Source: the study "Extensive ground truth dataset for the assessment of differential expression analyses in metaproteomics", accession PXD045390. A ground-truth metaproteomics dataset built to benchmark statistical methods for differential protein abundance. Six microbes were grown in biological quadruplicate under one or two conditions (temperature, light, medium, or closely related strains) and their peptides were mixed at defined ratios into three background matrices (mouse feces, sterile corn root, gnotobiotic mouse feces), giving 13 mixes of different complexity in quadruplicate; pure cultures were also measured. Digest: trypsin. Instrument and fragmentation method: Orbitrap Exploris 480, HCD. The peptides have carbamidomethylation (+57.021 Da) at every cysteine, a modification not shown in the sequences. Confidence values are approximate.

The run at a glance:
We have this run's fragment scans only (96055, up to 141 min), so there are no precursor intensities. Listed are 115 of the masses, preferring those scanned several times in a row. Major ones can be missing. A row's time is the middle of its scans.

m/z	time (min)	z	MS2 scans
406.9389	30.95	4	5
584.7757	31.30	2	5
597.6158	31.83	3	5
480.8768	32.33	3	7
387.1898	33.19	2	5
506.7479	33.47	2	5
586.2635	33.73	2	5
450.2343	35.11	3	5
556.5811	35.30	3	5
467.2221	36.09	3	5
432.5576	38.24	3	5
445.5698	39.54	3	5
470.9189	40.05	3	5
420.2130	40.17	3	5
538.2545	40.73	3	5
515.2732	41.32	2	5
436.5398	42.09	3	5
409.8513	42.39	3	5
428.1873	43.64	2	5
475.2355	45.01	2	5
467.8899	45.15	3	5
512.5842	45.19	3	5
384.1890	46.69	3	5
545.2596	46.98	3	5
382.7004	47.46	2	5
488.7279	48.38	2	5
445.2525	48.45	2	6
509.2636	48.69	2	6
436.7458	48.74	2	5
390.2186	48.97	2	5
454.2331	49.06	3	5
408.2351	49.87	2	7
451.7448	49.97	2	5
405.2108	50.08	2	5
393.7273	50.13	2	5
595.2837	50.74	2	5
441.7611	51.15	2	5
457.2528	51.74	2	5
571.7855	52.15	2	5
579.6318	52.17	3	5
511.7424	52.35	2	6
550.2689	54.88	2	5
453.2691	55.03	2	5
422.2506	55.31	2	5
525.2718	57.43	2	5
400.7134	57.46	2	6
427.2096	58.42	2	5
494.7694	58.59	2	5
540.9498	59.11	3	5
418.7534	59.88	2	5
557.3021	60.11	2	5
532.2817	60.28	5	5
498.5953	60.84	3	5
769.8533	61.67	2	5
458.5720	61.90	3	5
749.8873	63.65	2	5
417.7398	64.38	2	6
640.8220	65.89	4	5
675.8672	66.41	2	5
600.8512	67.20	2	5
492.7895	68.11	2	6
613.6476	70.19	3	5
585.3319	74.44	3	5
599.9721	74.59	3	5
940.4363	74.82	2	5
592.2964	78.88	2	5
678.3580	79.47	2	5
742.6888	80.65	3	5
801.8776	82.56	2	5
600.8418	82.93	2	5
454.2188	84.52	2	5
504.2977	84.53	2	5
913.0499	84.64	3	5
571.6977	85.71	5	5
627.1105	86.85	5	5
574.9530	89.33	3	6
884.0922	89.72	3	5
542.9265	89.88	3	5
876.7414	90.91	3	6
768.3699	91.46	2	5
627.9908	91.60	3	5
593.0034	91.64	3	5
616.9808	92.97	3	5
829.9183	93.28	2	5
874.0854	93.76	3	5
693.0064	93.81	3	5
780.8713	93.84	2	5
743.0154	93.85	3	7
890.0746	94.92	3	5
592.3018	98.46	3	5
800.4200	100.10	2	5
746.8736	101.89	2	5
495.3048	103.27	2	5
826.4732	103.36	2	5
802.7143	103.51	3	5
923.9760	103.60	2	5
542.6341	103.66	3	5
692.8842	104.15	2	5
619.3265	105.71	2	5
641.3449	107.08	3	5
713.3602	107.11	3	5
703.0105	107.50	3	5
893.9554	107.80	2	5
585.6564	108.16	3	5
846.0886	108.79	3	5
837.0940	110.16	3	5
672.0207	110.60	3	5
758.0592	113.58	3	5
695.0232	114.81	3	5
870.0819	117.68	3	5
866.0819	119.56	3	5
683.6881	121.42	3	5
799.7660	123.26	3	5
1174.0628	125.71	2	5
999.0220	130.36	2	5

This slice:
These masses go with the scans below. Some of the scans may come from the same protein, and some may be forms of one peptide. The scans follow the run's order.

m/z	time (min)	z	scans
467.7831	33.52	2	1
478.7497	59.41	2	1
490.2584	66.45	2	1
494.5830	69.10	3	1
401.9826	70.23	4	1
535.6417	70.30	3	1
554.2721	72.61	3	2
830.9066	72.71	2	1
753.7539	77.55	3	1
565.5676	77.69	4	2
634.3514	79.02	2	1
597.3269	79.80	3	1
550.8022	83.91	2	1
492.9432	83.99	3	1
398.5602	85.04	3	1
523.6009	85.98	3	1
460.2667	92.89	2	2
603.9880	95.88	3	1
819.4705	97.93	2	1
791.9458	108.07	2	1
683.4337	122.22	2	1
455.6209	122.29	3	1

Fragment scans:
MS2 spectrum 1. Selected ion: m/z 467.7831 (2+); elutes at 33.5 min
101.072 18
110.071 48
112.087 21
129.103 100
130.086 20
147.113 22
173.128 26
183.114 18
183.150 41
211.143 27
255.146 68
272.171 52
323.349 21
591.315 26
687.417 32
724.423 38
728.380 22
Marked peaks: none made
Leading candidate: no peptide assigned

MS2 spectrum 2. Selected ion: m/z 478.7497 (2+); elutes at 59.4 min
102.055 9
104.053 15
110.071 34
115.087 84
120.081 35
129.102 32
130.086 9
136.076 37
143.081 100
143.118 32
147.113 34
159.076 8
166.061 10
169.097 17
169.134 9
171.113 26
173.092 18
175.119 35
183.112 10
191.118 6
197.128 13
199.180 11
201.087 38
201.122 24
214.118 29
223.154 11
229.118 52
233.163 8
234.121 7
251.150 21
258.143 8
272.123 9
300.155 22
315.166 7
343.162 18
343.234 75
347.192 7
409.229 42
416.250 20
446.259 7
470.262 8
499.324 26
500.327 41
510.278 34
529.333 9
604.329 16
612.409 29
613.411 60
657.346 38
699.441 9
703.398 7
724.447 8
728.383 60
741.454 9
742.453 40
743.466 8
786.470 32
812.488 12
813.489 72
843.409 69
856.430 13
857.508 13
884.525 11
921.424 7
Marked peaks:
- 175.12: y1
- 409.23: y3
- 510.28: y4
- 657.35: y5
- 728.38: y6
- 229.12: b2
- 300.16: b3
- 201.12: a2
- 110.07: immonium H
- 120.08: immonium F
Leading candidate: DLAFTHPR [80%]
Apparently also in the isolation window: AAAEIGVPVK, 2+, precursor 477.78. Ions: b2 143.08, y1 147.11, b3 214.12, b4 343.16, y3 343.23, y5 499.32, y6 612.41, y7 741.45, y8 812.49

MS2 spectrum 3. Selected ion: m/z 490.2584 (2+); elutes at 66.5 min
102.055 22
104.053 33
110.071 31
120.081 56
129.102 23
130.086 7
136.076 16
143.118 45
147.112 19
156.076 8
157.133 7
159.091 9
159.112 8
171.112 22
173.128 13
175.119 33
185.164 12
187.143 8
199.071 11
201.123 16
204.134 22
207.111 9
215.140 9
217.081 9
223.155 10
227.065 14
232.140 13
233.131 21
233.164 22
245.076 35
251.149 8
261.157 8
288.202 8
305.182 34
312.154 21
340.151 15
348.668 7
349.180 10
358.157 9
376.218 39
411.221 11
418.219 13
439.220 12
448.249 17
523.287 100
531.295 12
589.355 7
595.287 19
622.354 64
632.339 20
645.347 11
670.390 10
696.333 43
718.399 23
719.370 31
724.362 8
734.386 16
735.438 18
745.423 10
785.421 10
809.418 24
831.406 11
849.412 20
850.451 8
Marked peaks:
- 147.11: y1
- 204.13: y2
- 305.18: y3
- 376.22: y4
- 523.29: y5
- 622.35: y6
- 735.44: y7
- 245.08: b2
- 358.16: b3
- 129.10: y1-H2O
- 130.09: y1-NH3
- 227.07: b2-H2O
- 340.15: b3-H2O
- 439.22: b4-H2O
- 102.06: a1
- 217.08: a2
- 120.08: immonium F
Leading candidate: EDIVFATGK [99%]

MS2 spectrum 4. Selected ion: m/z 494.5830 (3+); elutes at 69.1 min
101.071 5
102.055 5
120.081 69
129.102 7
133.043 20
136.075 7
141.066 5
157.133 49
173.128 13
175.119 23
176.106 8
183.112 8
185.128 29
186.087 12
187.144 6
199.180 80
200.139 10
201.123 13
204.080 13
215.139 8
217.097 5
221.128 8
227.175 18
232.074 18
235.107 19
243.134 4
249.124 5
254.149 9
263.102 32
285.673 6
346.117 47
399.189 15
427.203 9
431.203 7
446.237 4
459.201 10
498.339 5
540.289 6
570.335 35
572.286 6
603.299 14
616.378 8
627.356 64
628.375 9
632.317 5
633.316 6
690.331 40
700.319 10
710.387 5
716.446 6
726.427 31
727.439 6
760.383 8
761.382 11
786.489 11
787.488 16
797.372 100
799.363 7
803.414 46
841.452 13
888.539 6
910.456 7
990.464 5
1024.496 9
Marked peaks:
- 175.12: y1
- 427.20: y3
- 540.29: y4
- 700.32: y5
- 797.37: y6
- 399.19: y6 2+
- 910.46: y7
- 1024.50: y8
- 227.18: b2
- 572.29: b5
- 199.18: a2
- 346.12: internal CAN
- 459.20: internal ICAN
- 133.04: immonium C(cam)
Leading candidate: LICANIPCIHDR [99%]
Apparently also in the isolation window: FDVGPGQLR, 2+, precursor 494.77. Ions: b2 263.10, y5 570.34, y6 627.36, y7 726.43, y8 841.45

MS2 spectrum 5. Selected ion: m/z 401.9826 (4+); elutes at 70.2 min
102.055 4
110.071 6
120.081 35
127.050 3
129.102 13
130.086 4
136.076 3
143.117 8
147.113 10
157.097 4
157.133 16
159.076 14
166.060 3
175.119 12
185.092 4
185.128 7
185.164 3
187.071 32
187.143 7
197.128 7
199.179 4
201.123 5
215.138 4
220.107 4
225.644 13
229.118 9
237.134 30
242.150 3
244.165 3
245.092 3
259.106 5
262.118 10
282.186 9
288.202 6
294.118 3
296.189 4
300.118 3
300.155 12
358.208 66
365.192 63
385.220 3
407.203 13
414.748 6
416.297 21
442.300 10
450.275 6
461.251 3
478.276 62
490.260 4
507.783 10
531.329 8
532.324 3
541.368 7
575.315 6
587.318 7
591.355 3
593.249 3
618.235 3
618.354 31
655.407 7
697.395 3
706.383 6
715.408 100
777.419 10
Marked peaks:
- 147.11: y1
- 416.30: y3
- 531.33: y4
- 618.35: y5
- 715.41: y6
- 358.21: y6 2+
- 414.75: y7 2+
- 450.28: y8 2+
- 507.78: y9 2+
- 237.13: b2
- 365.19: b3
- 478.28: b4
- 591.36: b5
- 296.19: b5 2+
- 706.38: b6
- 777.42: b7
- 129.10: y1-H2O
- 130.09: y1-NH3
- 697.40: y6-H2O
- 461.25: b4-NH3
- 157.10: internal PS-CO
- 157.13: internal AL-CO
- 159.08: internal DA-CO
- 185.09: internal PS
- 185.13: internal AL
- 187.07: internal DA
- 201.12: internal ID-CO
- 229.12: internal ID
- 242.15: internal QL
- 300.12: internal PSD
- 300.16: internal IDA
- 385.22: internal DLR
- 110.07: immonium H
Leading candidate: VHQLIDALPSDLRK [99%]

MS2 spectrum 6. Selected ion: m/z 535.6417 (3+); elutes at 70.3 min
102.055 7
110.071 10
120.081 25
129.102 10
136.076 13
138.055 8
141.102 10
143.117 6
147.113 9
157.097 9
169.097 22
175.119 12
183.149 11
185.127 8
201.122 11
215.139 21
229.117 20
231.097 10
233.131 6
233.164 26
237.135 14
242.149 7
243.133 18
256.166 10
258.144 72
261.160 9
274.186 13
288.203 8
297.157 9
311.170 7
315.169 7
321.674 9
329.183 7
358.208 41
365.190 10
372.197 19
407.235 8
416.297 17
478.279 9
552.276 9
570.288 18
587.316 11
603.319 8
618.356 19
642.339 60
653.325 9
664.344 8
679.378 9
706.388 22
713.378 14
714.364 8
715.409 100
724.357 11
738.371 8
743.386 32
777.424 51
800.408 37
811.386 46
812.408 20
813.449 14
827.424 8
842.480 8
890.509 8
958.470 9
Same neutral mass as scan 5, at another charge and at about the same time. Recurring here: that scan's b4, b6, b7, y1, y3, y5, y6 and y6 2+.
Marked peaks:
- 147.11: y1
- 416.30: y3
- 618.36: y5
- 715.41: y6
- 358.21: y6 2+
- 237.14: b2
- 365.19: b3
- 478.28: b4
- 706.39: b6
- 777.42: b7
- 890.51: b8
- 129.10: y1-H2O
- 110.07: immonium H
Leading candidate: VHQLIDALPSDLRK [99%]
Apparently also in the isolation window: IEPGSVTGAPAA, 2+, precursor 535.28. Ions: b2 243.13, y3 258.14, y4 329.18, b9 812.41, y10 827.42

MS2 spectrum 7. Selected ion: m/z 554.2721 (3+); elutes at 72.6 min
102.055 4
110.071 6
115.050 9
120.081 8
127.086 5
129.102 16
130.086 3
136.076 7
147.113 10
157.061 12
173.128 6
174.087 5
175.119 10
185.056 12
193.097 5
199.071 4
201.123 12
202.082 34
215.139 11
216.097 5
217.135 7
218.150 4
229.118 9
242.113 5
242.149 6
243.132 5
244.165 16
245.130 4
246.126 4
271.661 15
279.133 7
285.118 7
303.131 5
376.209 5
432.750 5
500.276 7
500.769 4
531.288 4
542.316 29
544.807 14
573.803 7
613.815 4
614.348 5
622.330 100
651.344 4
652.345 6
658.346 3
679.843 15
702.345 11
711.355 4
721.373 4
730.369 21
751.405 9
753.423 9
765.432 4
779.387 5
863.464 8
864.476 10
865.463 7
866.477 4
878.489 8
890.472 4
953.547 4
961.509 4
Marked peaks:
- 175.12: y1
- 542.32: y4
- 271.66: y4 2+
- 573.80: y10 2+
- 622.33: y11 2+
- 679.84: y12 2+
- 730.37: y13 2+
- 202.08: b2
- 303.13: b3
- 711.36: y6-NH3
- 613.82: y11-NH3 2+
- 185.06: b2-NH3
- 285.12: b3-H2O
- 174.09: a2
- 216.10: internal NT
- 217.14: internal PF-CO
- 245.13: internal PF
- 120.08: immonium F
Leading candidate: SNTDPFSAIADPNRR [99%]

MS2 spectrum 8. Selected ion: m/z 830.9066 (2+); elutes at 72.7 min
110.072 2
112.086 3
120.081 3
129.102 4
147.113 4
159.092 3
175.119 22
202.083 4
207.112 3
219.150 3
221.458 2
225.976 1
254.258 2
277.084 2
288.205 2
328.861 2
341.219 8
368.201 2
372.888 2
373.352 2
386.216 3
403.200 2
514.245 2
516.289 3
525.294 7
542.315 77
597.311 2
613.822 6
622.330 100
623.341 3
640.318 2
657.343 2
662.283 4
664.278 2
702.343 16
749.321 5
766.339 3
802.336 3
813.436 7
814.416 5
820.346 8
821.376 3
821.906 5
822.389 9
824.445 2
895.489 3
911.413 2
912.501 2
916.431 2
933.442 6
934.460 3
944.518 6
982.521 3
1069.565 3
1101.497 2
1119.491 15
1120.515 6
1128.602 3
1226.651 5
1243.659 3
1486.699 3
Same neutral mass as scan 7, in a different charge state and at about the same time. Shared peaks include scan 7's b2, y1, y4 and y11 2+.
Marked peaks:
- 175.12: y1
- 542.32: y4
- 657.34: y5
- 912.50: y8
- 1243.66: y11
- 622.33: y11 2+
- 202.08: b2
- 662.28: b6
- 749.32: b7
- 820.35: b8
- 933.44: b9
- 1119.49: b11
- 1486.70: b14
- 525.29: y4-NH3
- 640.32: y5-NH3
- 824.45: y7-NH3
- 982.52: y9-NH3
- 1128.60: y10-H2O
- 613.82: y11-NH3 2+
- 802.34: b8-H2O
- 1101.50: b11-H2O
- 821.91: parent-H2O 2+
- 822.39: parent-NH3 2+
- 403.20: internal PFSA
- 112.09: immonium R-NH3
- 120.08: immonium F
Leading candidate: SNTDPFSAIADPNRR [99%]

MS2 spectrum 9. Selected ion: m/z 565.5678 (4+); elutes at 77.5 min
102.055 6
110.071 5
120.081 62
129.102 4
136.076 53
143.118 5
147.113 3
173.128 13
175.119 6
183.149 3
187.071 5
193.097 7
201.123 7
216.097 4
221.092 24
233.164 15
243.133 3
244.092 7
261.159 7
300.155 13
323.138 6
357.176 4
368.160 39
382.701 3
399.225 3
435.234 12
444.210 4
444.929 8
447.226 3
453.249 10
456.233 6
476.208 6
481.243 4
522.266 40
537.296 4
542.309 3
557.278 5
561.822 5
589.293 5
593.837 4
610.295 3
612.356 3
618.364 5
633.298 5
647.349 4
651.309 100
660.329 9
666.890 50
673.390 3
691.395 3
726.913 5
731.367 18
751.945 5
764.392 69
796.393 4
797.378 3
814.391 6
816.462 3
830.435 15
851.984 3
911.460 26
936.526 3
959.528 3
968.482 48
Marked peaks:
- 147.11: y1
- 561.82: y10 2+
- 618.36: y11 2+
- 666.89: y12 2+
- 444.93: y12 3+
- 751.95: y14 2+
- 816.46: y15 2+
- 851.98: y16 2+
- 201.12: b2
- 444.21: b4
- 814.39: b8
- 129.10: y1-H2O
- 173.13: a2
- 102.06: immonium E
- 110.07: immonium H
Leading candidate: TVNELAEGLPISRPAVSQHLK [99%]
Apparently also in the isolation window: YGFIESPYR, 2+, precursor 566.28. Ions: y1 175.12, b2 221.09, b3 368.16, y3 435.23, b4 481.24, y4 522.27, y5 651.31, y6 764.39, y7 911.46, y8 968.48

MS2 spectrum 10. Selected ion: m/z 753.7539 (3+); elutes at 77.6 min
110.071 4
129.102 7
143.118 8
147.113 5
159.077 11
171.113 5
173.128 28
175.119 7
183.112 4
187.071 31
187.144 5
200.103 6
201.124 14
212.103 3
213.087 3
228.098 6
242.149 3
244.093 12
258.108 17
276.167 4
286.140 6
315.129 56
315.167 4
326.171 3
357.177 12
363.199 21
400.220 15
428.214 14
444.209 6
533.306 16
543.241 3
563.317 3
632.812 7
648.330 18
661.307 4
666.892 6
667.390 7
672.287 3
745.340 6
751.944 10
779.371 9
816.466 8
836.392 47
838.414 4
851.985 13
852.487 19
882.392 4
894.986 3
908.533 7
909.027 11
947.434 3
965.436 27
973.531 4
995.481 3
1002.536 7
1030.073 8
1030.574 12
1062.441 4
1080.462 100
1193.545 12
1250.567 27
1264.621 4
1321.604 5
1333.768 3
Same neutral mass as scan 9, at another charge and at about the same time. The peaks in common include scan 9's b2, b4, y1, y12 2+, y14 2+, y15 2+ and y16 2+.
Marked peaks:
- 147.11: y1
- 666.89: y12 2+
- 751.94: y14 2+
- 816.47: y15 2+
- 851.99: y16 2+
- 908.53: y17 2+
- 1030.07: y19 2+
- 201.12: b2
- 315.17: b3
- 444.21: b4
- 129.10: y1-H2O
- 183.11: b2-H2O
- 173.13: a2
- 110.07: immonium H
- 667.39: y12 2+ isotope
- 852.49: y16 2+ isotope
- 909.03: y17 2+ isotope
- 1030.57: y19 2+ isotope
Leading candidate: TVNELAEGLPISRPAVSQHLK [90%]

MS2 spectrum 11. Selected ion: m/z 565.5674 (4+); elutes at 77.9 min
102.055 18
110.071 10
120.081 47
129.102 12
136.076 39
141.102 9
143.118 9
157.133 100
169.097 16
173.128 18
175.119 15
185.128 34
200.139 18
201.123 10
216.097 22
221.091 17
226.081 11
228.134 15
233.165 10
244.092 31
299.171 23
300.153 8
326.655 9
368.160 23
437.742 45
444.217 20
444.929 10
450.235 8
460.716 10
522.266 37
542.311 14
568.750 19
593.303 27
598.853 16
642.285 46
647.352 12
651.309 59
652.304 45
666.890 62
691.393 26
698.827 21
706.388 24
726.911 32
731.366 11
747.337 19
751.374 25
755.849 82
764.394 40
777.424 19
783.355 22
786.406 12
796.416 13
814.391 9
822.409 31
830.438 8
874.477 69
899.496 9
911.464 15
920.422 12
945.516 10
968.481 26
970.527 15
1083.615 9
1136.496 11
Same precursor as scan 9 and at about the same time. The peaks in common include scan 9's b2, b8, y12 2+ and y12 3+.
Marked peaks:
- 666.89: y12 2+
- 444.93: y12 3+
- 201.12: b2
- 814.39: b8
- 129.10: y1-H2O
- 173.13: a2
- 102.06: immonium E
- 110.07: immonium H
Leading candidate: TVNELAEGLPISRPAVSQHLK [60%]
Apparently also in the isolation window: VHASQEVAPALAEAFR, 3+, precursor 565.96. Ions: y1 175.12, y4 522.27, y5 593.30, b6 652.30, y6 706.39, b7 751.37, y7 777.42, b8 822.41, y8 874.48, y9 945.52

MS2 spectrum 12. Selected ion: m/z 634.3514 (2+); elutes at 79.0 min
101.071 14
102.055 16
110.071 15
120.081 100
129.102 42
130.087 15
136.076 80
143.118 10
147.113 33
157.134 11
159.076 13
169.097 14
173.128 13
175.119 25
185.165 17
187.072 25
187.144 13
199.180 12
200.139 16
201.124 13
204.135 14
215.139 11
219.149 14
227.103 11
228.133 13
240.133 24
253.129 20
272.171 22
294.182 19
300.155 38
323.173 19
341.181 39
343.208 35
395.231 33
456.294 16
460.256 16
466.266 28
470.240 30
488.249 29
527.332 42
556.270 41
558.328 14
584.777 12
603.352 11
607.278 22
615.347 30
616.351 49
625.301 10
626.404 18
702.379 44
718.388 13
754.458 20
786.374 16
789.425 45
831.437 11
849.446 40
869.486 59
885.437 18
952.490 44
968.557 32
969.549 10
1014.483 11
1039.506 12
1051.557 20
Marked peaks:
- 175.12: y1
- 343.21: y3
- 456.29: y4
- 527.33: y5
- 626.40: y6
- 754.46: y7
- 869.49: y8
- 968.56: y9
- 187.07: b2
- 300.16: b3
- 159.08: a2
- 101.07: immonium Q
- 102.06: immonium E
Leading candidate: GEIVDQVALPAR [99%]

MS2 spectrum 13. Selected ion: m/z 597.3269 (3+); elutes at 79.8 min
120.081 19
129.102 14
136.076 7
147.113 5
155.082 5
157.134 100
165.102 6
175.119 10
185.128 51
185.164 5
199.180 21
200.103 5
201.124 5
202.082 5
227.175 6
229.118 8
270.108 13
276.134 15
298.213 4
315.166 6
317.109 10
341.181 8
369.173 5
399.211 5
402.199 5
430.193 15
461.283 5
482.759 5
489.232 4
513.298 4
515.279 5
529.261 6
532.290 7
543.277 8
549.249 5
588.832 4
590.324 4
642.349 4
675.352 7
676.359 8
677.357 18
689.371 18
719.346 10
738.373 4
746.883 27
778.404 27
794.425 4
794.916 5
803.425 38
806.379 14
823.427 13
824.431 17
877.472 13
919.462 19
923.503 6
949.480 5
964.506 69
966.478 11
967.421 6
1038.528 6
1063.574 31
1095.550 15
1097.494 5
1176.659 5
Marked peaks:
- 175.12: y1
- 461.28: y4
- 590.32: y5
- 677.36: y6
- 778.40: y7
- 877.47: y8
- 964.51: y9
- 482.76: y9 2+
- 1063.57: y10
- 532.29: y10 2+
- 1176.66: y11
- 588.83: y11 2+
- 689.37: y13 2+
- 746.88: y14 2+
- 803.43: y15 2+
- 185.13: b2
- 298.21: b3
- 738.37: y14-NH3 2+
- 794.43: y15-H2O 2+
- 794.92: y15-NH3 2+
- 157.13: a2
- 199.18: internal LL-CO
- 201.12: internal VT
- 202.08: internal SN
- 227.18: internal LL
- 229.12: internal LD
- 315.17: internal SNL
- 317.11: internal DSN
- 430.19: internal LDSN
Leading candidate: ALLDSNLVSVTSEGTKR [99%]

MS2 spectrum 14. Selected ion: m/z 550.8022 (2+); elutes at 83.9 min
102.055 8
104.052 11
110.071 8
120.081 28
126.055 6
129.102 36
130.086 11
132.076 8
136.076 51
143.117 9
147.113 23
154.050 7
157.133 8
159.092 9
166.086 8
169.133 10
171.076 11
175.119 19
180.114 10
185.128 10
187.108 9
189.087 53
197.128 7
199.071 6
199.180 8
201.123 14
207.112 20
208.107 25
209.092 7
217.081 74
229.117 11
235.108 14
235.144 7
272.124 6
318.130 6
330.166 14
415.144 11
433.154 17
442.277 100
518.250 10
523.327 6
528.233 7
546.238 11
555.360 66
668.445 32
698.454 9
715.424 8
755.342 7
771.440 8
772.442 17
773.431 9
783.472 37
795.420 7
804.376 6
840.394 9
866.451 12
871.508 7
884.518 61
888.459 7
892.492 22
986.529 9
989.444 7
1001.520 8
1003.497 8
Marked peaks:
- 175.12: y1
- 442.28: y4
- 555.36: y5
- 668.45: y6
- 783.47: y7
- 884.52: y8
- 217.08: b2
- 318.13: b3
- 433.15: b4
- 546.24: b5
- 199.07: b2-H2O
- 415.14: b4-H2O
- 528.23: b5-H2O
- 189.09: a2
- 201.12: internal DI-CO
- 229.12: internal DI
- 330.17: internal TDI
- 102.06: immonium E
Leading candidate: SETDILPLGR [99%]

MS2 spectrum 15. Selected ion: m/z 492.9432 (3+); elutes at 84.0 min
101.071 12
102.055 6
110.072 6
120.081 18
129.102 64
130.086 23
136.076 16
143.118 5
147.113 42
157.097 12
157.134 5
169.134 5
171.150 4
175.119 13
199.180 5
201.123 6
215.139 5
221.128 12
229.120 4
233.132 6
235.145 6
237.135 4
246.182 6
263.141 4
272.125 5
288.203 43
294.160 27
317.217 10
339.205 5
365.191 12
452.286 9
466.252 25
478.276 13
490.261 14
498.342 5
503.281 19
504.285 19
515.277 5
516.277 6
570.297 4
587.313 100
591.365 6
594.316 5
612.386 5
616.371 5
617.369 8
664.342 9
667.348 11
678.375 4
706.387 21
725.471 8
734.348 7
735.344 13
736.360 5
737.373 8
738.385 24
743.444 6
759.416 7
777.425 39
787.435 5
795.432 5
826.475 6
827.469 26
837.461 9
Against scan 5, the neutral mass is about 128.09 Da lighter. The peaks in common include that scan's b2, b3, b4, b5, b6 and b7. Moved by the same mass, divided by the ion's charge: that scan's y3 to 288.20 (y2 here), y5 to 490.26 (y4 here), y6 to 587.31 (y5 here), y6 2+ to 294.16 (y5 2+ here).
Marked peaks:
- 175.12: y1
- 288.20: y2
- 490.26: y4
- 587.31: y5
- 294.16: y5 2+
- 237.14: b2
- 365.19: b3
- 478.28: b4
- 591.37: b5
- 706.39: b6
- 777.43: b7
- 759.42: b7-H2O
- 101.07: immonium Q
- 110.07: immonium H
Leading candidate: VHQLIDALPSDLR [99%]

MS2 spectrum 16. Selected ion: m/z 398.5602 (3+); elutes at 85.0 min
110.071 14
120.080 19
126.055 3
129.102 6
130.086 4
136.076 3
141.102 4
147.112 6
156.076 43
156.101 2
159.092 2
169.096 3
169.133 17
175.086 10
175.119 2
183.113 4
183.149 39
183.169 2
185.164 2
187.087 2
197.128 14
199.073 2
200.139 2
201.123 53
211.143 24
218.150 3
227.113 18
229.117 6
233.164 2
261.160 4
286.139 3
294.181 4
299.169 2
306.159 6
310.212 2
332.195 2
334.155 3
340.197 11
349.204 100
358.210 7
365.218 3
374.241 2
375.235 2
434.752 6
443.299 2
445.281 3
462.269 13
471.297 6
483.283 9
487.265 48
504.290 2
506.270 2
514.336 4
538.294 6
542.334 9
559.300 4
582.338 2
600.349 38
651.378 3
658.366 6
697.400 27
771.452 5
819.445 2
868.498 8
Marked peaks:
- 147.11: y1
- 218.15: y2
- 365.22: y3
- 183.11: y3 2+
- 559.30: y5
- 658.37: y6
- 771.45: y7
- 868.50: y8
- 434.75: y8 2+
- 483.28: y9 2+
- 229.12: b2
- 129.10: y1-H2O
- 130.09: y1-NH3
- 200.14: y2-H2O
- 201.12: a2
- 504.29: internal PLVGH
- 110.07: immonium H
- 120.08: immonium F
Leading candidate: DLPPLVGHFAK [99%]
Apparently also in the isolation window: VPLFLAH, 2+, precursor 398.74. Ions: y1 156.08, b2 197.13, y2 227.11, b3 310.21, y3 340.20, y4 487.27, y5 600.35, y6 697.40

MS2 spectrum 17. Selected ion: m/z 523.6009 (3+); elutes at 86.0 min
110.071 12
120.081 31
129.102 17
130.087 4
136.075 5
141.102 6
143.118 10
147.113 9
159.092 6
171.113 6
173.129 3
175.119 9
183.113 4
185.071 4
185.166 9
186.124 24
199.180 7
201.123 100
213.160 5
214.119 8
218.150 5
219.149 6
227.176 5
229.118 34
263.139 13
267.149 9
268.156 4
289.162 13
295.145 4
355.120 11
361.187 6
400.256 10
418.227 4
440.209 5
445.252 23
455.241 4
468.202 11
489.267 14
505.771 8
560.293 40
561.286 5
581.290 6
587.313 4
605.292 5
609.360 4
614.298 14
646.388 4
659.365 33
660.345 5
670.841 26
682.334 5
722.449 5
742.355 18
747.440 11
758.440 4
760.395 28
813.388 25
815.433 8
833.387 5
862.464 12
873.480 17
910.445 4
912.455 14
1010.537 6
Marked peaks:
- 175.12: y1
- 289.16: y3
- 445.25: y5
- 760.40: y8
- 873.48: y9
- 1010.54: y10
- 505.77: y10 2+
- 614.30: y12 2+
- 670.84: y13 2+
- 229.12: b2
- 910.45: b8
- 605.29: y12-H2O 2+
- 201.12: a2
- 214.12: internal GVG
- 355.12: internal GCH
- 468.20: internal LGCH
- 110.07: immonium H
Leading candidate: DLLGCHLTVDGVGGR [99%]
Apparently also in the isolation window: HFGITADAVVAAAEAK, 3+, precursor 524.28. Ions: y1 147.11, y2 218.15, y4 418.23, b4 455.24, y5 489.27, b7 742.36, y8 758.44, b8 813.39, b9 912.46

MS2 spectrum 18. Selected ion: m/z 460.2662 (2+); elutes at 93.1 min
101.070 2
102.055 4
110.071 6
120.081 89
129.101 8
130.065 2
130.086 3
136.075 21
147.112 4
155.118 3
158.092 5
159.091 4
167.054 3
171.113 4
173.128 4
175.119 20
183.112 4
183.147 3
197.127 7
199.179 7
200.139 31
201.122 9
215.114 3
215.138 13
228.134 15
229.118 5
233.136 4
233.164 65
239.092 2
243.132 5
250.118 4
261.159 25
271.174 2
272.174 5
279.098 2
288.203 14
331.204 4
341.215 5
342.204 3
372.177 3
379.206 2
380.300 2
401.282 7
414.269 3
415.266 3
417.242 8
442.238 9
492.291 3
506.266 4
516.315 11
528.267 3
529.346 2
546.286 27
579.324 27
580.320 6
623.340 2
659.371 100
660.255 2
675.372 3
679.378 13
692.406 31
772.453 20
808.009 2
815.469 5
Marked peaks:
- 175.12: y1
- 288.20: y2
- 417.24: y3
- 546.29: y4
- 659.37: y5
- 772.45: y6
- 261.16: b2
- 158.09: y1-NH3
- 271.17: y2-NH3
- 233.16: a2
- 215.14: internal LE-CO
- 243.13: internal LE
- 372.18: internal LEE
- 102.06: immonium E
- 120.08: immonium F
Leading candidate: FLLEELR [95%]

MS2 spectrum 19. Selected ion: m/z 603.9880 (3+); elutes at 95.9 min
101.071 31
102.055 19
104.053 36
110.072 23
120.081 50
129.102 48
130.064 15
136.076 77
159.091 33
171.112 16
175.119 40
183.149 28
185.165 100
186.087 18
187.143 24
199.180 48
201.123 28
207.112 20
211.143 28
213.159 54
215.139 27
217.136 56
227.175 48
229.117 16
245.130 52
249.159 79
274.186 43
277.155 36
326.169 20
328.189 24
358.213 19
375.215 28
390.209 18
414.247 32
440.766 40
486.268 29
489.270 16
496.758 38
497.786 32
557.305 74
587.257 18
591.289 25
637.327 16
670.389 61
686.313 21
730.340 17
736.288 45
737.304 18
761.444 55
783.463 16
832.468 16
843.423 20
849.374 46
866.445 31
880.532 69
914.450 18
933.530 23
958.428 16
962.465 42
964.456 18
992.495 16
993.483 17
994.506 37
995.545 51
Marked peaks:
- 175.12: y1
- 414.25: y4
- 761.44: y7
- 933.53: y9
- 277.16: b2
- 249.16: a2
- 110.07: immonium H
- 136.08: immonium Y
- 159.09: immonium W
Leading candidate: LYLDWNATAPLHPAAR with an M+1 precursor [85%]

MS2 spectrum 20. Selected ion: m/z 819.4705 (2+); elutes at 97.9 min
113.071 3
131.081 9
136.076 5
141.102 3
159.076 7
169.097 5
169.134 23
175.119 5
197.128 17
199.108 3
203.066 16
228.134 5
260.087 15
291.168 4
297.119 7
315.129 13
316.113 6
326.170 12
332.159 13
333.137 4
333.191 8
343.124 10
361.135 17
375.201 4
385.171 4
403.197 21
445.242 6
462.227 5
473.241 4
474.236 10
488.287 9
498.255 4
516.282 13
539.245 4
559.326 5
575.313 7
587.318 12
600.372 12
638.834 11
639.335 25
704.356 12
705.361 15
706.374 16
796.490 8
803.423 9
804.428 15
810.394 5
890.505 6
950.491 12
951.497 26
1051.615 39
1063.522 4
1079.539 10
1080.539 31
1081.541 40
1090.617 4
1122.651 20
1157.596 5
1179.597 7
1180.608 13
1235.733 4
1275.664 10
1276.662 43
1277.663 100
Marked peaks:
- 291.17: y3
- 600.37: y6
- 796.49: y8
- 1051.62: y11
- 1122.65: y12
- 1235.73: y13
- 169.10: b2
- 332.16: b3
- 403.20: b4
- 516.28: b5
- 587.32: b6
- 141.10: a2
- 375.20: a4
- 488.29: a5
- 559.33: a6
- 136.08: immonium Y
Leading candidate: APYAIAPSAPVPIVSGK [99%]
Apparently also in the isolation window: SDGTPVEFVELEGTR, 2+, precursor 818.39. Ions: y1 175.12, b2 203.07, b3 260.09, y3 333.19, b4 361.14, y4 462.23, y5 575.31, y6 704.36, y7 803.42, y8 950.49, y9 1079.54, y11 1275.66

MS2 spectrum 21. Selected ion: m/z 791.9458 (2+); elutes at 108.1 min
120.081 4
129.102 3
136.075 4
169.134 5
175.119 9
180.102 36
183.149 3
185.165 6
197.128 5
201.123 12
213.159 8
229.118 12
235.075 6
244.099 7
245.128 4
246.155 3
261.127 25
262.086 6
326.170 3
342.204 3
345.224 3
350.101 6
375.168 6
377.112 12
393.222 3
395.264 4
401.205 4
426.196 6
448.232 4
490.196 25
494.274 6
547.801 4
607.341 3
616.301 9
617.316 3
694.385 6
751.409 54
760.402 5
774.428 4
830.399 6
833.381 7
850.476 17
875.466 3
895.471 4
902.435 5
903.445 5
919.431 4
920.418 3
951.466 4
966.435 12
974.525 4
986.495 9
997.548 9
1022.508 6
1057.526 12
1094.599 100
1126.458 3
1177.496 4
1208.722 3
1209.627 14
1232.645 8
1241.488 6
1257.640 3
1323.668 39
Marked peaks:
- 175.12: y1
- 616.30: y5
- 830.40: y7
- 986.50: y9
- 1057.53: y10
- 1257.64: y12
- 213.16: b2
- 395.26: b4-H2O
- 185.17: a2
Leading candidate: IVLSIAGVVDPDTQR [90%]
Apparently also in the isolation window: IM[Oxidation]NDPFVGSLTFAR, 2+, precursor 792.40. Ions: y2 246.16, b2 261.13, b3 375.17, y3 393.22, b4 490.20, y4 494.27, y6 694.39, y7 751.41, b7 833.38, y8 850.48, y9 997.55, y10 1094.60, y11 1209.63, y12 1323.67

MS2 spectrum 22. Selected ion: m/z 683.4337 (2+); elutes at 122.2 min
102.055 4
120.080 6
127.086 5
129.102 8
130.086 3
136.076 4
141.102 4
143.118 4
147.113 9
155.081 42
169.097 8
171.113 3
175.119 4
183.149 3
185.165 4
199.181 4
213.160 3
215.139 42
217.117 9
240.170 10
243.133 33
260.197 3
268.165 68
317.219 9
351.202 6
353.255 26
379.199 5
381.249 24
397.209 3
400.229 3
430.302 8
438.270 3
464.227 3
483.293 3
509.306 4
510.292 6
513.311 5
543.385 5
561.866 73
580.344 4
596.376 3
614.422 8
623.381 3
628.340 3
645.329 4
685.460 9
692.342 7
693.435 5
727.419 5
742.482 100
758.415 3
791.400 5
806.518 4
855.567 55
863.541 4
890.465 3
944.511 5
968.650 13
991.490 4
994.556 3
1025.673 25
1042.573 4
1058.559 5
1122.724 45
Marked peaks:
- 147.11: y1
- 260.20: y2
- 317.22: y3
- 430.30: y4
- 543.39: y5
- 614.42: y6
- 685.46: y7
- 742.48: y8
- 855.57: y9
- 968.65: y10
- 1025.67: y11
- 1122.72: y12
- 561.87: y12 2+
- 243.13: b2
- 397.21: b4
- 510.29: b5
- 623.38: b6
- 129.10: y1-H2O
- 130.09: y1-NH3
- 379.20: b4-H2O
- 215.14: a2
- 127.09: internal PG-CO
- 143.12: internal GL-CO
- 155.08: internal PG
- 171.11: internal GL
- 268.17: internal PGL
- 381.25: internal PGLI
- 438.27: internal PGLIG
- 509.31: internal PGLIGA
- 102.06: immonium E
Leading candidate: IEPGLIGAALLGLK with an M+1 precursor [99%]

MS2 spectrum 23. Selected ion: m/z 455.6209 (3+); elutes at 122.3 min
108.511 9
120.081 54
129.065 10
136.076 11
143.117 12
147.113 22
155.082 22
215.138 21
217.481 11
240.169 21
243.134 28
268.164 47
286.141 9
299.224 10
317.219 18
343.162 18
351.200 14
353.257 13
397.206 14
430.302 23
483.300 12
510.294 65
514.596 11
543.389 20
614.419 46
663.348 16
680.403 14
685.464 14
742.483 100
Marked peaks:
- 147.11: y1
- 317.22: y3
- 430.30: y4
- 543.39: y5
- 614.42: y6
- 685.46: y7
- 742.48: y8
- 243.13: b2
- 397.21: b4
- 510.29: b5
- 680.40: b7
- 215.14: a2
- 129.07: internal GA
- 155.08: internal PG
- 268.16: internal PGL
Leading candidate: IEPGLIGAALLGLK [99%]

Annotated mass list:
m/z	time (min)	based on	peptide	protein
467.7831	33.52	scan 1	not assigned	-
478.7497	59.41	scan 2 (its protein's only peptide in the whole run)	DLAFTHPR (uncertain)	Uncharacterized protein (A0A2K3DLP4), if the peptide is right (rests on one peptide)
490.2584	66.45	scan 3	EDIVFATGK	Uncharacterized protein (Q1MHP4)
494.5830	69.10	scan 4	LICANIPCIHDR	N-acetylglucosamine kinase (Q1MBH3)
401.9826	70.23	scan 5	VHQLIDALPSDLRK	Uncharacterized protein (Q1MHP4)
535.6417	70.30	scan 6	VHQLIDALPSDLRK	Uncharacterized protein (Q1MHP4)
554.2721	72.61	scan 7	SNTDPFSAIADPNRR	Transcriptional regulator (Q1MC00)
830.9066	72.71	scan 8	SNTDPFSAIADPNRR	Transcriptional regulator (Q1MC00)
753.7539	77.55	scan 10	TVNELAEGLPISRPAVSQHLK	Transcriptional regulator (Q1MC00)
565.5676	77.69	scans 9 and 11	TVNELAEGLPISRPAVSQHLK	Transcriptional regulator (Q1MC00)
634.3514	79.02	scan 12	GEIVDQVALPAR	Conserved hypothetical exported protein (Q1MMJ3)
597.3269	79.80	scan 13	ALLDSNLVSVTSEGTKR	Transcriptional regulator (Q1MC00)
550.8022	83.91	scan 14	SETDILPLGR	N-acetylglucosamine kinase (Q1MBH3)
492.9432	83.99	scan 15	VHQLIDALPSDLR	Uncharacterized protein (Q1MHP4)
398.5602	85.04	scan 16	DLPPLVGHFAK	Conserved hypothetical exported protein (Q1MMJ3)
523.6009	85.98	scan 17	DLLGCHLTVDGVGGR	RL3782
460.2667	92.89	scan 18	FLLEELR	Transcriptional regulator (Q1MC00)
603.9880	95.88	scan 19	LYLDWNATAPLHPAAR with an M+1 precursor	sufS2
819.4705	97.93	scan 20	APYAIAPSAPVPIVSGK	RL3782
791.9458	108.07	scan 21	IVLSIAGVVDPDTQR	N-acetylglucosamine kinase (Q1MBH3)
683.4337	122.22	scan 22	IEPGLIGAALLGLK with an M+1 precursor	N-acetylglucosamine kinase (Q1MBH3)
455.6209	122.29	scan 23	IEPGLIGAALLGLK	N-acetylglucosamine kinase (Q1MBH3)

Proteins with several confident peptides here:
- Scans 3, 5, 6 and 15: 3 peptides of Uncharacterized protein (RL2026, Q1MHP4, Rhizobium johnstonii). These scans cover residues 109-131 of its 133 residues.
- Scans 4, 14, 21, 22 and 23: 4 peptides of N-acetylglucosamine kinase (RL4221, Q1MBH3, Rhizobium johnstonii). These scans cover residues 21-30, 59-85 and 288-301 of its 306 residues.
- Scans 7, 8, 9, 10, 13 and 18: 4 peptides of Transcriptional regulator (RL4042, Q1MC00, Rhizobium johnstonii). These scans cover residues 2-23 and 28-65 of its 86 residues. Scan 11 may belong here too.
- Scans 12 and 16: 2 peptides of Conserved hypothetical exported protein (RL0319, Q1MMJ3, Rhizobium johnstonii). These scans cover residues 59-70 and 252-262 of its 359 residues.
- Scans 17 and 20: 2 peptides of Putative 3-methyladenine DNA glycosylase (RL3782, Q1MCQ8, Rhizobium johnstonii). These scans cover residues 34-48 and 155-171 of its 198 residues.